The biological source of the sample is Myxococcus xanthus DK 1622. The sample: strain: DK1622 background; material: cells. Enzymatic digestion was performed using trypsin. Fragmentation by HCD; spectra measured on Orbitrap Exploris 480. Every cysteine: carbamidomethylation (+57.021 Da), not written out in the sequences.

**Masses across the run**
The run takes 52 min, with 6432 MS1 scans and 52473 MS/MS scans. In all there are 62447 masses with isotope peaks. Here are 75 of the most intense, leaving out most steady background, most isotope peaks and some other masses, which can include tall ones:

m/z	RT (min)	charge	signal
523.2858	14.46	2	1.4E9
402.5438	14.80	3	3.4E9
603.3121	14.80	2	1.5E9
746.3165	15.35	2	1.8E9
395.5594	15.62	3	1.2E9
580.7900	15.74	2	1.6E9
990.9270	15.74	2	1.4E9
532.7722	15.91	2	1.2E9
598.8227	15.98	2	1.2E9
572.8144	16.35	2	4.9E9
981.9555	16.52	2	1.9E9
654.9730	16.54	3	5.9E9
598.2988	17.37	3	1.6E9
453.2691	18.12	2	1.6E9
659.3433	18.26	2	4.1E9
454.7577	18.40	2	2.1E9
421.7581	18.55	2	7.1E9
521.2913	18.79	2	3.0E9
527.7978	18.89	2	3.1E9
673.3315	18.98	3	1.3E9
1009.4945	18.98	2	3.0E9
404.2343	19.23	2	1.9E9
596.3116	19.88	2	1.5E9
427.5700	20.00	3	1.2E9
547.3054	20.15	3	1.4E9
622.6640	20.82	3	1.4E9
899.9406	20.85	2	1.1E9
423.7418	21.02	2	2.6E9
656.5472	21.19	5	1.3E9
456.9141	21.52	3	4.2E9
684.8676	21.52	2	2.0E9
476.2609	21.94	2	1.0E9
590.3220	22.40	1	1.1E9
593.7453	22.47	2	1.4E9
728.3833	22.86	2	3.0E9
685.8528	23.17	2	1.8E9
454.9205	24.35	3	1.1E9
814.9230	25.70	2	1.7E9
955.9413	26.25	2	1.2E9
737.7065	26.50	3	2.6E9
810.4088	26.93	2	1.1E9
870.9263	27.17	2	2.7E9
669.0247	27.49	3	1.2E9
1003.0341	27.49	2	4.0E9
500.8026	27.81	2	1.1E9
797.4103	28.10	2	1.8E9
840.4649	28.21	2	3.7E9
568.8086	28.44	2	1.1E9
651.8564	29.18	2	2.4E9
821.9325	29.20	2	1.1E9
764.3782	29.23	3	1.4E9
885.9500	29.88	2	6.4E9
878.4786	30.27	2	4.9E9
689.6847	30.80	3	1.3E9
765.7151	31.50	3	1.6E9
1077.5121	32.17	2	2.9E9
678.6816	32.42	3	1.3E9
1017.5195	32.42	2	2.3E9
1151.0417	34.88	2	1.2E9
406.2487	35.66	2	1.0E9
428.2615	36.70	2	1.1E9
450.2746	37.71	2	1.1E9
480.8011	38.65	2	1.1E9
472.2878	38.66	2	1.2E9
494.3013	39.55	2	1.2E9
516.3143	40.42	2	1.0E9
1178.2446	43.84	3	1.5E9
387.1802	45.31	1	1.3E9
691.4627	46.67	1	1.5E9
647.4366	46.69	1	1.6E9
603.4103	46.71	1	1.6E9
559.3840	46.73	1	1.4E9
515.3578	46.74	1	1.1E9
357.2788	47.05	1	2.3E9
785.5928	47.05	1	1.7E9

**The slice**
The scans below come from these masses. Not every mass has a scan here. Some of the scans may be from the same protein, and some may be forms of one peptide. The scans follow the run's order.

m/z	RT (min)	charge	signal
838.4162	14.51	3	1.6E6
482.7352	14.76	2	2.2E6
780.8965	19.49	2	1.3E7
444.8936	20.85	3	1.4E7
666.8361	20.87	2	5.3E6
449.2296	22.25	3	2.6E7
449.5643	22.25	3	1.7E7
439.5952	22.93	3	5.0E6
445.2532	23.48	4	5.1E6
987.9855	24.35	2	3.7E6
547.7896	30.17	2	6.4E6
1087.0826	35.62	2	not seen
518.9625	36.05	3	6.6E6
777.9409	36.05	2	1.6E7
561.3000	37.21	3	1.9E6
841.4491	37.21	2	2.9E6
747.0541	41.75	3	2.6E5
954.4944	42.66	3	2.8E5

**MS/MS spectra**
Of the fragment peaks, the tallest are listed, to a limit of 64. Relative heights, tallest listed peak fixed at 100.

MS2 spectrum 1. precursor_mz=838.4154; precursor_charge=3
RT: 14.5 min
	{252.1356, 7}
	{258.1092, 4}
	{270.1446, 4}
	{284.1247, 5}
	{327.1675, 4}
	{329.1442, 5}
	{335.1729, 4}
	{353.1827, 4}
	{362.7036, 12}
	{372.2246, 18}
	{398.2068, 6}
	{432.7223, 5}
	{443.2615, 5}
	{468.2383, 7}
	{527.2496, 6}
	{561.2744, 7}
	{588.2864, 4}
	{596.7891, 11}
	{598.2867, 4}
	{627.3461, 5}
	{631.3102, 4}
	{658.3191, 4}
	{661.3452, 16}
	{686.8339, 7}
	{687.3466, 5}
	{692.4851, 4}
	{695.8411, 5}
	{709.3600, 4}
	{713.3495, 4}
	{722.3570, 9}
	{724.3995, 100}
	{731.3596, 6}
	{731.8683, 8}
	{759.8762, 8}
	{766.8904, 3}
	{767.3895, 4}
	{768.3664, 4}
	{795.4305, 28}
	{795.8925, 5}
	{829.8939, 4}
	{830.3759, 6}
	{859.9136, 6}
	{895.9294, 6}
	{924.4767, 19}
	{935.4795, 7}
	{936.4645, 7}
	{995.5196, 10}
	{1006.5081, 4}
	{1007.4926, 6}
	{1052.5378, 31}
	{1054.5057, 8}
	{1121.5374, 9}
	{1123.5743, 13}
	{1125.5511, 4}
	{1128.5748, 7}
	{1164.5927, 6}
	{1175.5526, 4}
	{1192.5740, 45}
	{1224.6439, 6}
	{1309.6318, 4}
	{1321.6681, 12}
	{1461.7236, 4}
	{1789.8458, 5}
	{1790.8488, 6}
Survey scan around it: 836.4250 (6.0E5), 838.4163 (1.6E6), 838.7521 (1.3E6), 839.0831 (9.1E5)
Best candidate: ADAPDAARPAANAPTAGAEAPPSAPQK (confident, 99%)
Protein: Tetratricopeptide repeat protein (MXAN_1328, Q1DCN8)
Assigned peaks: y3 372.2246, y4 443.2615, y6 627.3461, y7 724.3995, y7^2+ 362.7036, y8 795.4305, y9 924.4767, y10 995.5196, y11 1052.5378, y12 1123.5743, y14 1321.6681, y14^2+ 661.3452, y24^2+ 1128.5748, b3 258.1092, b8 768.3664, b10 936.4645, b11 1007.4926, b12 1121.5374, b12^2+ 561.2744, b13 1192.5740, b13^2+ 596.7891, b15^2+ 695.8411, b16 1461.7236, b16^2+ 731.3596, b17^2+ 759.8762, b19^2+ 859.9136, b20 1789.8458, b13-NH3 1175.5526, b15-H2O^2+ 686.8339, b16-H2O^2+ 722.3570, internal APT-H2O 252.1356, internal APT 270.1446, internal DAP 284.1247, internal PTAG 327.1675, internal AGAE 329.1442, internal APPS 353.1827, internal PTAGA 398.2068, internal PTAGAE 527.2496, b20 iso1 1790.8488

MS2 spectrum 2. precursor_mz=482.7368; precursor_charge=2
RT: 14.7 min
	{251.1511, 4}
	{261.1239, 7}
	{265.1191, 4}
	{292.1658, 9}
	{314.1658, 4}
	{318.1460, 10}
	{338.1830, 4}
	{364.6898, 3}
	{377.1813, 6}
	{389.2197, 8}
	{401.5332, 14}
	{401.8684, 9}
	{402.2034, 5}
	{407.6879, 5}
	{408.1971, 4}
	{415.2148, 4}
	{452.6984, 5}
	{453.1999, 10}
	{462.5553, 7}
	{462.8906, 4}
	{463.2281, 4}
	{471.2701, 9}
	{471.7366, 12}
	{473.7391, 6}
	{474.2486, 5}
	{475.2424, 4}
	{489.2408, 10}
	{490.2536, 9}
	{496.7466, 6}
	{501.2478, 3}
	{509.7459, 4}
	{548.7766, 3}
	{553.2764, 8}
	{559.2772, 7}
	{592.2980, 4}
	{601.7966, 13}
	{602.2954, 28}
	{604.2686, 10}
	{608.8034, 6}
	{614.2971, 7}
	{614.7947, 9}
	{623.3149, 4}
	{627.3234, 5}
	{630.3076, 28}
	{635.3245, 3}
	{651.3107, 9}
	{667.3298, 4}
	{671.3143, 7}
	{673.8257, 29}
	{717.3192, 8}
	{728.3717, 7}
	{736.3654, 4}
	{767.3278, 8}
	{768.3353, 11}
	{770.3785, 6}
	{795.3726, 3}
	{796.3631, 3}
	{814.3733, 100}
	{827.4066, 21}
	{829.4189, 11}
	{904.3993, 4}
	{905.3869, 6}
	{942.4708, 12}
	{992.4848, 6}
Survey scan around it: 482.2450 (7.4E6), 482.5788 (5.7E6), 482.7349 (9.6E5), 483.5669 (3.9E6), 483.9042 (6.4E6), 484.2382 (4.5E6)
Best candidate: HGVGYFER (fairly confident, 90%)
Protein: DUF4139 domain-containing protein (MXAN_0657, Q1DEJ8)
Assigned peaks: y4 614.2971, y5 671.3143, y6 770.3785, y7 827.4066, y6-NH3^2+ 377.1813, prec-H2O^2+ 473.7391

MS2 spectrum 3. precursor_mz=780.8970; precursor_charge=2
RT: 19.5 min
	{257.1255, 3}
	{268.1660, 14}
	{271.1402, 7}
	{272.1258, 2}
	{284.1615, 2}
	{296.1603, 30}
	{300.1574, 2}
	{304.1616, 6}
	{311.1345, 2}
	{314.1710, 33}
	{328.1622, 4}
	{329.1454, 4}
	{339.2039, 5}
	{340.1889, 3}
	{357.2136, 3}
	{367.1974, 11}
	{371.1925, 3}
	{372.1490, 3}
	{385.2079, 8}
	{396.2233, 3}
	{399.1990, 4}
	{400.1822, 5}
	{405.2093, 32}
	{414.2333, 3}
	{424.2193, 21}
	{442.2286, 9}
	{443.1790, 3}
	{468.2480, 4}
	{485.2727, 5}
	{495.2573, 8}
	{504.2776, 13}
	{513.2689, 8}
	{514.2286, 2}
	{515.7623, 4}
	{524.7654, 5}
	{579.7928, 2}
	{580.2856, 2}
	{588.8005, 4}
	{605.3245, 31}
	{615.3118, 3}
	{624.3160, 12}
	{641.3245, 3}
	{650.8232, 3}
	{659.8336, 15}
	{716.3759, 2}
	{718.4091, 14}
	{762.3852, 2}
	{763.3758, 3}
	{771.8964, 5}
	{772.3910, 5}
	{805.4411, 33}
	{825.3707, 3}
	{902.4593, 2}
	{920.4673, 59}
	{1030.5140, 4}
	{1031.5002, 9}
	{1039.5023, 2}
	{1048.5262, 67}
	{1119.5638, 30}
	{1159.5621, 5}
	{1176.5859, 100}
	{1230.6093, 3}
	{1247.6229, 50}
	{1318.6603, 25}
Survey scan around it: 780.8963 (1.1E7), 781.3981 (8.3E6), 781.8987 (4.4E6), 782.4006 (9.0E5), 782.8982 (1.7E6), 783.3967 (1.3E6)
Best candidate: ELAAGAQDSLTVTER (confident, 99%)
Protein: DUF4139 domain-containing protein (MXAN_0657, Q1DEJ8)
Assigned peaks: y2 304.1616, y3 405.2093, y4 504.2776, y5 605.3245, y6 718.4091, y7 805.4411, y8 920.4673, y9 1048.5262, y9^2+ 524.7654, y10 1119.5638, y11 1176.5859, y11^2+ 588.8005, y12 1247.6229, y12^2+ 624.3160, y13 1318.6603, y13^2+ 659.8336, y14^2+ 716.3759, b3 314.1710, b4 385.2079, b5 442.2286, b6 513.2689, b7 641.3245, y8-H2O 902.4593, y9-H2O 1030.5140, y9-NH3 1031.5002, y9-H2O^2+ 515.7623, y11-NH3 1159.5621, y11-H2O^2+ 579.7928, y11-NH3^2+ 580.2856, y12-H2O^2+ 615.3118, y13-H2O^2+ 650.8232, b3-H2O 296.1603, b4-H2O 367.1974, b5-H2O 424.2193, b6-H2O 495.2573, b9-H2O 825.3707, b11-H2O 1039.5023, a4 357.2136, a5 414.2333, a6 485.2727, prec-H2O^2+ 771.8964, prec-NH3^2+ 772.3910, internal GAQ 257.1255, internal AAGA 271.1402, internal AGAQ 328.1622, internal GAQD 372.1490

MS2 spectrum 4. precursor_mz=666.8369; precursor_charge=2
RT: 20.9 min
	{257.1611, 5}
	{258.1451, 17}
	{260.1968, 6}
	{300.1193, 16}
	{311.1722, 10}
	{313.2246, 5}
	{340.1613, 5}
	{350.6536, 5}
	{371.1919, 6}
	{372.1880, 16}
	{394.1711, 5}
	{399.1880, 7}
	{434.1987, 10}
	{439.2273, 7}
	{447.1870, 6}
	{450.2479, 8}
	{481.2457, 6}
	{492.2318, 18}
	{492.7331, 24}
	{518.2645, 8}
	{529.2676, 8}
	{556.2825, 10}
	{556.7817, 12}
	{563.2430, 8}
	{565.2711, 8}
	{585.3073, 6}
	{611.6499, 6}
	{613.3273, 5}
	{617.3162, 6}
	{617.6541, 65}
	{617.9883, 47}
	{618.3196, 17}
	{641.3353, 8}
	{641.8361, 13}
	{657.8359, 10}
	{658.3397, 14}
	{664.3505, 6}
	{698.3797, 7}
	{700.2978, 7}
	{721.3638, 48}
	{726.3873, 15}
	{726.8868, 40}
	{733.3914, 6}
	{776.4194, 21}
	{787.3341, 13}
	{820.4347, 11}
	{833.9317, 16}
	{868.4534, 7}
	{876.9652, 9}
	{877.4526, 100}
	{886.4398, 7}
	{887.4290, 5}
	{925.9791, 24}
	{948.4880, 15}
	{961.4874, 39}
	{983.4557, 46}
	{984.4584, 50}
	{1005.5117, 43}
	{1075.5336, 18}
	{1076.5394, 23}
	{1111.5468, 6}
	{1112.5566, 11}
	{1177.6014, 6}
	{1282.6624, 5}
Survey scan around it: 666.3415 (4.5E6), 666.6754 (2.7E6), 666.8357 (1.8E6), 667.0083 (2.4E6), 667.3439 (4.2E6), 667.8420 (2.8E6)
Best candidate: EKNPMACIELK (fairly confident, 90%)
Protein: DUF4139 domain-containing protein (MXAN_0657, Q1DEJ8)
Assigned peaks: y2 260.1968, y6 733.3914, y8 961.4874, y8^2+ 481.2457, y9 1075.5336, b2 258.1451, b3 372.1880, y9-H2O^2+ 529.2676, prec-H2O^2+ 657.8359, prec-H2O^2+ iso1 658.3397, y9 iso1 1076.5394
Probably mixed in: FPSDVGLGIKPVSHEGSDR/3 at m/z 666.34, with y4 434.1987, b4 447.1870, y5 563.2430, y6 700.2978, y7 787.3341, y9 983.4557, y10 1111.5468

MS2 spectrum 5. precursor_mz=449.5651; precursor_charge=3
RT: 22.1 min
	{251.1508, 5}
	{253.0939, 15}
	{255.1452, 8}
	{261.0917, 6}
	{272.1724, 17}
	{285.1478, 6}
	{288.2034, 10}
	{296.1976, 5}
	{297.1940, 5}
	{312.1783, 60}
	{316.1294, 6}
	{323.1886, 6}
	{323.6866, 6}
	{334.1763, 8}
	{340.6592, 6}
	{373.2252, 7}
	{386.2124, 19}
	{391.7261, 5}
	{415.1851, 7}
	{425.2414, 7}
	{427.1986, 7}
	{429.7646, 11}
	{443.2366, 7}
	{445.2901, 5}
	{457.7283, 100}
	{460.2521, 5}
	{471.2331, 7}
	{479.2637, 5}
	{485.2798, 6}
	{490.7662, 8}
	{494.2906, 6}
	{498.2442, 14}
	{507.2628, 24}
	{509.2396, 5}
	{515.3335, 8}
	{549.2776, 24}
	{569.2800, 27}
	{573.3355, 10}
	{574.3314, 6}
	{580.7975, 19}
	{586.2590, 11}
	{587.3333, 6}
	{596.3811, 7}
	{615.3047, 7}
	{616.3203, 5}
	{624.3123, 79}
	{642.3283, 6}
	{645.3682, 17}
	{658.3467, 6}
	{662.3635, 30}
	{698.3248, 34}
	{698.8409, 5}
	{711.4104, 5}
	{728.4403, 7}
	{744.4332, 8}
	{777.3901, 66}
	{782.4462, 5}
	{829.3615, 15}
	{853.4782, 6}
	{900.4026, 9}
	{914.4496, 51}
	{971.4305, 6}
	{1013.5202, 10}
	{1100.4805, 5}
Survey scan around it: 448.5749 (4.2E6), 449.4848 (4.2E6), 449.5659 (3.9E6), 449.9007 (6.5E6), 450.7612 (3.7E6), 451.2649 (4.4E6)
Best candidate: VSFVHDLYNPR (confident, 99%)
Protein: DUF4139 domain-containing protein (MXAN_0657, Q1DEJ8)
Assigned peaks: y2 272.1724, y3 386.2124, y4 549.2776, y5 662.3635, y6 777.3901, y7 914.4496, y7^2+ 457.7283, y8 1013.5202, y8^2+ 507.2628, y9^2+ 580.7975, y10^2+ 624.3123, b3 334.1763, y2-NH3 255.1452, y10-H2O^2+ 615.3047, internal HD 253.0939, internal SFVH 471.2331

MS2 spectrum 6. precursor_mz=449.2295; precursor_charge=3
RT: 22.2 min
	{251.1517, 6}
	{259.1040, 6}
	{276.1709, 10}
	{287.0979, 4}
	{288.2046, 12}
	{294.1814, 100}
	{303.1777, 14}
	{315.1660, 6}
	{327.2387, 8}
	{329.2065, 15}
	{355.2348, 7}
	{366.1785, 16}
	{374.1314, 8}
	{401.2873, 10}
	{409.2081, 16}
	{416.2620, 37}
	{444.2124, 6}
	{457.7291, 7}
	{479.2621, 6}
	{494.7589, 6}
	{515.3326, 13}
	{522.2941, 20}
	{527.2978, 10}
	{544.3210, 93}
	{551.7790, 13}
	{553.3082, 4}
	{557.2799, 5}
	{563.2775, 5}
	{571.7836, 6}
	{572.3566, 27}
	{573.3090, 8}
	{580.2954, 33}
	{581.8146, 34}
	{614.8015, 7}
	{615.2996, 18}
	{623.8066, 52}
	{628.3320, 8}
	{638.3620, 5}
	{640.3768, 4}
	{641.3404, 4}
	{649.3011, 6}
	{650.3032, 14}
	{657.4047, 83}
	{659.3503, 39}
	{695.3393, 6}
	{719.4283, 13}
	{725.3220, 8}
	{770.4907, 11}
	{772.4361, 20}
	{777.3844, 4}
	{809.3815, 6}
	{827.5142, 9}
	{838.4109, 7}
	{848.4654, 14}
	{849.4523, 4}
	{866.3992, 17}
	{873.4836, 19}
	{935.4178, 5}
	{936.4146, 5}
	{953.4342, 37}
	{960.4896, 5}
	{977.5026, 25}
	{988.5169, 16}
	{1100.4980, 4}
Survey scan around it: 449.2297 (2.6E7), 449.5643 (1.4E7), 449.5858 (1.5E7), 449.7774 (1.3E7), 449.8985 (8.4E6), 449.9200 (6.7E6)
Best candidate: VSGNDTLHLDFK (confident, 99%)
Protein: DUF4139 domain-containing protein (MXAN_0657, Q1DEJ8)
Assigned peaks: y2 294.1814, y3 409.2081, y4 522.2941, y5 659.3503, y6 772.4361, y7 873.4836, y8 988.5169, y8^2+ 494.7589, y9^2+ 551.7790, y10^2+ 580.2954, y11^2+ 623.8066, y2-H2O 276.1709, y5-H2O 641.3404, y10-NH3^2+ 571.7836, y11-H2O^2+ 614.8015, y11-NH3^2+ 615.2996, internal SGN 259.1040, internal GND 287.0979, internal HLD 366.1785, internal SGND 374.1314, internal NDTL 444.2124, internal LHLD 479.2621
Probably mixed in: AGLLQLQR/2 at m/z 449.78, with y2 303.1777, b4 355.2348, y3 416.2620, y4 544.3210, y5 657.4047, y6 770.4907, y7 827.5142

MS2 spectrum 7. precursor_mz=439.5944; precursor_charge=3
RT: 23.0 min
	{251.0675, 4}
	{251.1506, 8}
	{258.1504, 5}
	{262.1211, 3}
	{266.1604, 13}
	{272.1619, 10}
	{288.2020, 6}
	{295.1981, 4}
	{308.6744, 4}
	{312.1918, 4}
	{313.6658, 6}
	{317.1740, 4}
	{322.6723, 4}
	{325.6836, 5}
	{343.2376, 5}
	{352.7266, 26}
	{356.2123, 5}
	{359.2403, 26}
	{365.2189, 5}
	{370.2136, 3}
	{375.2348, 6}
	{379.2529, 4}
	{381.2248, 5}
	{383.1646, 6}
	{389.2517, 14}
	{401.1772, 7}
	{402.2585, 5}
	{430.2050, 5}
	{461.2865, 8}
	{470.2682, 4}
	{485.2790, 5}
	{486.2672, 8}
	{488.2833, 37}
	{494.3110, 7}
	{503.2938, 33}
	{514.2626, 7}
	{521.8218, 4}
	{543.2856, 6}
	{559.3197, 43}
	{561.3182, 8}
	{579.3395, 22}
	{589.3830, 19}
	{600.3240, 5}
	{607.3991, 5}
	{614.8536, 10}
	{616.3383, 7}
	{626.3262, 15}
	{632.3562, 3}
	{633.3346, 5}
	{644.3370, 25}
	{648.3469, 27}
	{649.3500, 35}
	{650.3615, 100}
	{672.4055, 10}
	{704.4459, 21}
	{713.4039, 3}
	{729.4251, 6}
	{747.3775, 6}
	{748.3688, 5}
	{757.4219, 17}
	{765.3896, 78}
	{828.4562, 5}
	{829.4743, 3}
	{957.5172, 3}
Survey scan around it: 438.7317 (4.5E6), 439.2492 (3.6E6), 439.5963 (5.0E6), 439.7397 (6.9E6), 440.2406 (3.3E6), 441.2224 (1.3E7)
Best candidate: NQSALVPILHKP (fairly confident, 90%)
Protein: DUF4139 domain-containing protein (MXAN_0657, Q1DEJ8)
Assigned peaks: y3 381.2248, y4 494.3110, y5 607.3991, y6 704.4459, y6^2+ 352.7266, y7^2+ 402.2585, b4 401.1772, b5 514.2626, b4-H2O 383.1646, a5 486.2672

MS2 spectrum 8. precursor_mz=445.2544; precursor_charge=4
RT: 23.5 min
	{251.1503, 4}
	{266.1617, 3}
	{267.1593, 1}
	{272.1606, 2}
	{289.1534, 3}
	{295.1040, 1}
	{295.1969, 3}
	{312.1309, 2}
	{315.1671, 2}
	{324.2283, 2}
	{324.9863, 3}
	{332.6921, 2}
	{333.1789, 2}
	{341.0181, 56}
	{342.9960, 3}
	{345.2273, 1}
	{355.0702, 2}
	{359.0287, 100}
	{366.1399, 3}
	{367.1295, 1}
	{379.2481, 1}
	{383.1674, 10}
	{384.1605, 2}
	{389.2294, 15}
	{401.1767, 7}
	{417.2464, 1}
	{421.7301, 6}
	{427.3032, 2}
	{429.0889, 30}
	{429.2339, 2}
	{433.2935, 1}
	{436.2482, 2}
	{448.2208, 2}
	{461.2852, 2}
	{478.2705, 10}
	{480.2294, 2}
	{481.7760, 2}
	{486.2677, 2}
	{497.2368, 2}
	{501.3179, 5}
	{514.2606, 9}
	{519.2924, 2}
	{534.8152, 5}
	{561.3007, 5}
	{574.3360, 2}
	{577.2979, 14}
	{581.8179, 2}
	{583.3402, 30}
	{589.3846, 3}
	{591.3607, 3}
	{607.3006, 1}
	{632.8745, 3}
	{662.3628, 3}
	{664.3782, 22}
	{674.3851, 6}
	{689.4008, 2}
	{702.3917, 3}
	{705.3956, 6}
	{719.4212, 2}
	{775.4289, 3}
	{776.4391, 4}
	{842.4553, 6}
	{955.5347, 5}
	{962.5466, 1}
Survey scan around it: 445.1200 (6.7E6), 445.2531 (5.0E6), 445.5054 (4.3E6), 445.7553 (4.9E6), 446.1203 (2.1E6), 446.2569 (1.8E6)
Compared with scan 7, the neutral mass is about 461.23 Da heavier. Recurring here: that scan's b4 and b5. Shifted by that mass, divided by the ion's charge: scan 7's y3 to 842.4553 (y7 here), y4 to 955.5347 (y8 here), y6^2+ to 583.3402 (y10^2+ here), y7^2+ to 632.8745 (y11^2+ here).
Best candidate: NQSALVPILHKPFEGK (confident, 99%)
Protein: DUF4139 domain-containing protein (MXAN_0657, Q1DEJ8)
Assigned peaks: y3 333.1789, y5 577.2979, y5^2+ 289.1534, y6 705.3956, y7 842.4553, y7^2+ 421.7301, y8 955.5347, y8^2+ 478.2705, y9^2+ 534.8152, y10^2+ 583.3402, y10^3+ 389.2294, y11^2+ 632.8745, b4 401.1767, b5 514.2606, y3-H2O 315.1671, y10-H2O^2+ 574.3360, b3-H2O 312.1309, b4-H2O 383.1674, b5-NH3 497.2368, a5 486.2677, internal SAL 272.1606, internal PIL 324.2283, internal LHK 379.2481, internal PILH 461.2852, internal PILHK 589.3846

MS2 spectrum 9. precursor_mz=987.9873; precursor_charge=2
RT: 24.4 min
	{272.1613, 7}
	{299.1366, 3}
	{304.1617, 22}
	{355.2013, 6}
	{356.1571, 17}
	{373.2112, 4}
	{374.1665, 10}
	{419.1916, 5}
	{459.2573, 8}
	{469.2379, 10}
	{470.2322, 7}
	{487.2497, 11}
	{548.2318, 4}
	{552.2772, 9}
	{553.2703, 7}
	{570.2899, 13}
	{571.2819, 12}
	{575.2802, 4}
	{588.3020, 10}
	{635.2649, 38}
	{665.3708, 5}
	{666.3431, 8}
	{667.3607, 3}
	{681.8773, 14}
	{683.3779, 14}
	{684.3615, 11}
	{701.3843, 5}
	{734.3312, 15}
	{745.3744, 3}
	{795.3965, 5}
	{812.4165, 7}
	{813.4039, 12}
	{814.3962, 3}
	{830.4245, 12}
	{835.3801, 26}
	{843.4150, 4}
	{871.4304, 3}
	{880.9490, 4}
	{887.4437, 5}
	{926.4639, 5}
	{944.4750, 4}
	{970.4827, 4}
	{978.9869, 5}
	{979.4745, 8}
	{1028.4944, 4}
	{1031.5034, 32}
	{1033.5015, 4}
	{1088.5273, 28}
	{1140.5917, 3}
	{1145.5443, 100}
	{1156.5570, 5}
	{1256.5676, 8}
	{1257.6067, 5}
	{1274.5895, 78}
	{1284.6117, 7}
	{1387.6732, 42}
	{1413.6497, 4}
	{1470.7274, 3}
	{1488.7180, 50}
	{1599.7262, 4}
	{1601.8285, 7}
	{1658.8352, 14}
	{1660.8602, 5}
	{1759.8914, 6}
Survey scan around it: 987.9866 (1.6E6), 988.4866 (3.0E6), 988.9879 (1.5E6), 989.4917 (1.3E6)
Best candidate: NTTGLTLEGGPVTVSEDER (confident, 99%)
Protein: DUF4139 domain-containing protein (MXAN_0657, Q1DEJ8)
Assigned peaks: y2 304.1617, y3 419.1916, y4 548.2318, y5 635.2649, y6 734.3312, y7 835.3801, y9 1031.5034, y10 1088.5273, y11 1145.5443, y12 1274.5895, y13 1387.6732, y14 1488.7180, y15 1601.8285, y16 1658.8352, y17 1759.8914, b4 374.1665, b5 487.2497, b6 588.3020, b7 701.3843, b8 830.4245, b9 887.4437, b10 944.4750, b12 1140.5917, y12-H2O 1256.5676, y14-H2O 1470.7274, y17-H2O^2+ 871.4304, b3-H2O 299.1366, b4-H2O 356.1571, b5-H2O 469.2379, b5-NH3 470.2322, b6-H2O 570.2899, b6-NH3 571.2819, b7-H2O 683.3779, b7-NH3 684.3615, b8-H2O 812.4165, b8-NH3 813.4039, b10-H2O 926.4639, a5 459.2573, prec-H2O^2+ 978.9869, prec-NH3^2+ 979.4745, internal TGL 272.1613, internal GPVT 355.2013, internal TTGL 373.2112

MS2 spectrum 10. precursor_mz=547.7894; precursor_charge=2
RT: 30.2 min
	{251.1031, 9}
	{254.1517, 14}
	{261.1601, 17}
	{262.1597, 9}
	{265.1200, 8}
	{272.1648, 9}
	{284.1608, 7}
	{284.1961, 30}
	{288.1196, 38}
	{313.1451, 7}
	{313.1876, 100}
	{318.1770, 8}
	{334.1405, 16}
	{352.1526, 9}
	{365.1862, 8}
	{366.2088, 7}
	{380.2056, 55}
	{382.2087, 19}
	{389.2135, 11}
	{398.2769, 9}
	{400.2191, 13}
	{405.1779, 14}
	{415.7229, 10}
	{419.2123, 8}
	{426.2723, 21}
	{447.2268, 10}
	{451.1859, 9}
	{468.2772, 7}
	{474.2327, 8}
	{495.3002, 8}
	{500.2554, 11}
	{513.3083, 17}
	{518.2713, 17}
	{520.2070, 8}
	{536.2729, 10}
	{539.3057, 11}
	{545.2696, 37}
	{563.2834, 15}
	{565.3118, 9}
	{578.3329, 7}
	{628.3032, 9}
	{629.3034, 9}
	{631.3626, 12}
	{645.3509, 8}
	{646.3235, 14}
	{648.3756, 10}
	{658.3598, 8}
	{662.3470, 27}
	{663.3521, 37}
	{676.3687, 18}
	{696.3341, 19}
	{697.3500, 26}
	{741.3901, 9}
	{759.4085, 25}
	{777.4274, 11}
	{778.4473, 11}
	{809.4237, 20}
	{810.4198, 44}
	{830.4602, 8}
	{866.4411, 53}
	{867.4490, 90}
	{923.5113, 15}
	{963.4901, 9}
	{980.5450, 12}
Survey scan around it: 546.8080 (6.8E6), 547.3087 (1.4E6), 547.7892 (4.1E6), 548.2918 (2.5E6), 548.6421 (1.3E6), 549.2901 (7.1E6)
Best candidate: IQALSYTADL (confident, 99%)
Protein: DUF4139 domain-containing protein (MXAN_0657, Q1DEJ8)
Assigned peaks: y4 419.2123, b3 313.1876, b4 426.2723, b5 513.3083, b6 676.3687, b7 777.4274, b9 963.4901, b5-H2O 495.3002, b6-H2O 658.3598, b7-H2O 759.4085, a4 398.2769, a6 648.3756

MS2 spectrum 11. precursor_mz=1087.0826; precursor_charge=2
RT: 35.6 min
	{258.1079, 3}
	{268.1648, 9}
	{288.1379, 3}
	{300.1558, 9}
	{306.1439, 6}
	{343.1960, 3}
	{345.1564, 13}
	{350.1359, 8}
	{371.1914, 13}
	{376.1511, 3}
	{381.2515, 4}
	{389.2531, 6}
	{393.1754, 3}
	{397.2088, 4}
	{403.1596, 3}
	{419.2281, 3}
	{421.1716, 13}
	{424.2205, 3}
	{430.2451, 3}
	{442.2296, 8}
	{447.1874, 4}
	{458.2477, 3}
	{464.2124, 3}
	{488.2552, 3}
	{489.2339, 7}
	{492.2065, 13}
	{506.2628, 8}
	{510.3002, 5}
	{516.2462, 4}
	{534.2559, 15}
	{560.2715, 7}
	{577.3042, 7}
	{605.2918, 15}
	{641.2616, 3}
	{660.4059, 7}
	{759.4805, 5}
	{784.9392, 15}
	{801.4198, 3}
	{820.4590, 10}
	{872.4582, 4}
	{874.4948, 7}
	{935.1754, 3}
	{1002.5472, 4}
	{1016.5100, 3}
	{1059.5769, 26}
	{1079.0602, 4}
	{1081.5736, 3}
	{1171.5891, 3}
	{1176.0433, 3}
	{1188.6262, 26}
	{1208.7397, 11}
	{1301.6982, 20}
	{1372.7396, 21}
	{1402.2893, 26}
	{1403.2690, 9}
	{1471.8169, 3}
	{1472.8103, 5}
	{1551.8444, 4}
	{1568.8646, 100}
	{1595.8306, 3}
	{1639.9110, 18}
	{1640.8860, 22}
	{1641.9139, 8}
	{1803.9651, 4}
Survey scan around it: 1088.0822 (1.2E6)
Best candidate: LADAYAPVAIEGQDVSALLTR (confident, 99%)
Protein: IF-2 protein (MXAN_5056, Q1D2B2)
Assigned peaks: y3 389.2531, y6 660.4059, y7 759.4805, y8 874.4948, y9 1002.5472, y10 1059.5769, y11 1188.6262, y12 1301.6982, y13 1372.7396, y14 1471.8169, y15 1568.8646, y15^2+ 784.9392, y16 1639.9110, y16^2+ 820.4590, b3 300.1558, b4 371.1914, b5 534.2559, b6 605.2918, b8 801.4198, b9 872.4582, b12 1171.5891, y15-NH3 1551.8444, b5-H2O 516.2462, a4 343.1960, a5 506.2628, internal ADA 258.1079, internal APV 268.1648, internal AYA 306.1439, internal DAY 350.1359, internal PVAI 381.2515, internal ADAY 421.1716, y14 iso1 1472.8103

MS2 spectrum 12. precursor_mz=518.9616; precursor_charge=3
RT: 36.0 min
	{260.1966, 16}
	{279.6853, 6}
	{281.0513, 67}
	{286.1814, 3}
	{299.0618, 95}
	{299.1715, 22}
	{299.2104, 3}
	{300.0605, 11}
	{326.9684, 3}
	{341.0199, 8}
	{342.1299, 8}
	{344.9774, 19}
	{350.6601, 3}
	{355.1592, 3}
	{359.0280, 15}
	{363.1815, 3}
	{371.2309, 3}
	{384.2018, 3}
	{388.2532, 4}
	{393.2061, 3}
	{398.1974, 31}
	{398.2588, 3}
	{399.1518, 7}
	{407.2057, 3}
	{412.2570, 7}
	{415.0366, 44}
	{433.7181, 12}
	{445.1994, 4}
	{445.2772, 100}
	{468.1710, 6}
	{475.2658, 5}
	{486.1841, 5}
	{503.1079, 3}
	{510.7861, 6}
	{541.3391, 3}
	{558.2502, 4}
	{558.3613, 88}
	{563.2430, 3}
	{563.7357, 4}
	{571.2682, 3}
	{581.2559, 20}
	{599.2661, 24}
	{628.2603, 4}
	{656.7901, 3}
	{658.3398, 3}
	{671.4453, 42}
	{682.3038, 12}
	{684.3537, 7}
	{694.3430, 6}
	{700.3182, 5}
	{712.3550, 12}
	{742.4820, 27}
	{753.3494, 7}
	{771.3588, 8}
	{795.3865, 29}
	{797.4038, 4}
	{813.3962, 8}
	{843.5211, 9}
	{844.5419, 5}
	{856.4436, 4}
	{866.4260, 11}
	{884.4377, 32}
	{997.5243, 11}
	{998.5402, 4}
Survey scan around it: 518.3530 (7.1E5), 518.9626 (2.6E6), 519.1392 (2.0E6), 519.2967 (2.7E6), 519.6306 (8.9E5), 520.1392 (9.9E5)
Best candidate: IPEDGSLTALLGQIK (confident, 99%)
Protein: DUF4139 domain-containing protein (MXAN_0657, Q1DEJ8)
Assigned peaks: y2 260.1966, y3 388.2532, y4 445.2772, y5 558.3613, y5^2+ 279.6853, y6 671.4453, y7 742.4820, y8 843.5211, b6 599.2661, b7 712.3550, b8 813.3962, b9 884.4377, b10 997.5243, y3-NH3 371.2309, y5-NH3 541.3391, b6-H2O 581.2559, b7-H2O 694.3430, b8-H2O 795.3865, b9-H2O 866.4260, a6 571.2682, a7 684.3537, a9 856.4436, internal LGQ 299.1715, internal PED 342.1299, internal PEDG 399.1518, internal LLGQ 412.2570, internal PEDGS 486.1841

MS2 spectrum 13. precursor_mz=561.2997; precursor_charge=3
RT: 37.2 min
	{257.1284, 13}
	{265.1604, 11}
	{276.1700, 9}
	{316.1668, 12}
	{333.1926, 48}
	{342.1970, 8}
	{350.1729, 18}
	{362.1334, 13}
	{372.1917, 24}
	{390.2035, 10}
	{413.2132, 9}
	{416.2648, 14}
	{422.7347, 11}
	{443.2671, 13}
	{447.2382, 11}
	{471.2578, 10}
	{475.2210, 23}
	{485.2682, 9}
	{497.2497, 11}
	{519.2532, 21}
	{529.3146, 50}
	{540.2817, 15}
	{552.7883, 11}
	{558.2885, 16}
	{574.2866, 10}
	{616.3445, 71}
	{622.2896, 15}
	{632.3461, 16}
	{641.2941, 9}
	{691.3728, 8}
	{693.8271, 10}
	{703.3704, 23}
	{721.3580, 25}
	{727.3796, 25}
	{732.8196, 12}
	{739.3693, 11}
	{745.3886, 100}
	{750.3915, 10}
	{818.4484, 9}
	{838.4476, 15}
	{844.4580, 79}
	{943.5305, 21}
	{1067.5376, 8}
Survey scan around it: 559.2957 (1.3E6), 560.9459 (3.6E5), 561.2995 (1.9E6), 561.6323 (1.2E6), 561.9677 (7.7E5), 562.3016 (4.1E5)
Best candidate: ELFVSYVVESPVWK (confident, 99%)
Protein: DUF4139 domain-containing protein (MXAN_0657, Q1DEJ8)
Assigned peaks: y2 333.1926, y4 529.3146, y4^2+ 265.1604, y5 616.3445, y6 745.3886, y7 844.4580, y7^2+ 422.7347, y8 943.5305, b3 390.2035, b6 739.3693, y2-NH3 316.1668, y6-H2O 727.3796, b3-H2O 372.1917, b4-H2O 471.2578, b5-H2O 558.2885, b6-H2O 721.3580, internal VSY 350.1729

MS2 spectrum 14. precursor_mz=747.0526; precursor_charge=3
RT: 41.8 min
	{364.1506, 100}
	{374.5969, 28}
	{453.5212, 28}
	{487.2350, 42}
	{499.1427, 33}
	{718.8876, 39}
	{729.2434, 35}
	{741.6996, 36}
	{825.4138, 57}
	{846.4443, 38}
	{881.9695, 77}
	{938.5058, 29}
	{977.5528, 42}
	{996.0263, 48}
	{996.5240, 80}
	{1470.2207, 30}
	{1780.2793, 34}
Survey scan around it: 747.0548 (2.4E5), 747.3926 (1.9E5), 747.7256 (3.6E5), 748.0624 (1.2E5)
Best candidate: TFDILDVSELEFLDEAVRK (fairly confident, 90%)
Protein: DUF4139 domain-containing protein (MXAN_0657, Q1DEJ8)
Assigned peaks: y8 977.5528, y14^2+ 825.4138, y15^2+ 881.9695, y16^2+ 938.5058, y17^2+ 996.0263, b3 364.1506, y17^2+ iso1 996.5240

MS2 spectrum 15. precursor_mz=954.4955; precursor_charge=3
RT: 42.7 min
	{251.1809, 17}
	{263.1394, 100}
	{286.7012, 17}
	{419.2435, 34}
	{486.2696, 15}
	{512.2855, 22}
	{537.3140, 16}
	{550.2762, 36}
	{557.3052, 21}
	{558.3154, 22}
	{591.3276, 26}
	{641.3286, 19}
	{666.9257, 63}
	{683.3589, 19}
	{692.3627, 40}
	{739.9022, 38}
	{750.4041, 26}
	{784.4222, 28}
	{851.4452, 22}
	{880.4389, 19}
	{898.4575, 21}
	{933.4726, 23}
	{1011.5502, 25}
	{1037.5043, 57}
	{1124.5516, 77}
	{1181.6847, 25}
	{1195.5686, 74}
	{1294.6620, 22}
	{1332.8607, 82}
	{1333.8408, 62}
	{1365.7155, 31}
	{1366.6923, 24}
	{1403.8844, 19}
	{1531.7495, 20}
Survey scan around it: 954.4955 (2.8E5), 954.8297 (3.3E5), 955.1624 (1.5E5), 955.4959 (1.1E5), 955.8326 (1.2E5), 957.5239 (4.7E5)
Best candidate: VGGAQVEGSIIGLDSLAVASGETSLMRPF (fairly confident, 90%)
Protein: DUF4139 domain-containing protein (MXAN_0657, Q1DEJ8)
Assigned peaks: y2 263.1394, y3 419.2435, y4 550.2762, y6 750.4041, y7 851.4452, y9 1037.5043, y10 1124.5516, y11 1195.5686, y12 1294.6620, b6 512.2855, b7 641.3286, b10 898.4575, b11 1011.5502, b10-H2O 880.4389, b15-H2O 1365.7155, b15-NH3 1366.6923

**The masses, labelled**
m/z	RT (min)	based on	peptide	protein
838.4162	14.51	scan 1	ADAPDAARPAANAPTAGAEAPPSAPQK	Tetratricopeptide repeat protein (Q1DCN8)
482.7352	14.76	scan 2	HGVGYFER	DUF4139 domain-containing protein (Q1DEJ8)
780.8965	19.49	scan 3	ELAAGAQDSLTVTER	DUF4139 domain-containing protein (Q1DEJ8)
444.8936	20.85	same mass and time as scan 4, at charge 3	EKNPMACIELK	DUF4139 domain-containing protein (Q1DEJ8)
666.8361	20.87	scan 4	EKNPMACIELK	DUF4139 domain-containing protein (Q1DEJ8)
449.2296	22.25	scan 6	VSGNDTLHLDFK	DUF4139 domain-containing protein (Q1DEJ8)
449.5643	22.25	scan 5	VSFVHDLYNPR	DUF4139 domain-containing protein (Q1DEJ8)
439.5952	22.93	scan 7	NQSALVPILHKP	DUF4139 domain-containing protein (Q1DEJ8)
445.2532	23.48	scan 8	NQSALVPILHKPFEGK	DUF4139 domain-containing protein (Q1DEJ8)
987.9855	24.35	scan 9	NTTGLTLEGGPVTVSEDER	DUF4139 domain-containing protein (Q1DEJ8)
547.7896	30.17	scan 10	IQALSYTADL	DUF4139 domain-containing protein (Q1DEJ8)
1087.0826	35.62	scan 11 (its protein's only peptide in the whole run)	LADAYAPVAIEGQDVSALLTR	IF-2 protein (Q1D2B2) (rests on one peptide)
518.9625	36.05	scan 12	IPEDGSLTALLGQIK	DUF4139 domain-containing protein (Q1DEJ8)
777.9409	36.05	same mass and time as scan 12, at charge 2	IPEDGSLTALLGQIK	DUF4139 domain-containing protein (Q1DEJ8)
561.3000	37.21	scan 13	ELFVSYVVESPVWK	DUF4139 domain-containing protein (Q1DEJ8)
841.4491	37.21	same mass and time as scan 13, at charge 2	ELFVSYVVESPVWK	DUF4139 domain-containing protein (Q1DEJ8)
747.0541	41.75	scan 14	TFDILDVSELEFLDEAVRK	DUF4139 domain-containing protein (Q1DEJ8)
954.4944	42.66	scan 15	VGGAQVEGSIIGLDSLAVASGETSLMRPF	DUF4139 domain-containing protein (Q1DEJ8)

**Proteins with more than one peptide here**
- Scans 2, 3, 4, 5, 6, 7, 8, 9, 10, 12, 13, 14 and 15: 13 peptides of DUF4139 domain-containing protein (MXAN_0657, Q1DEJ8). These scans cover residues 28-35, 39-50, 93-107, 115-143, 154-172, 203-216, 258-268, 375-390, 401-430, 534-548 and 672-681 of its 681 residues.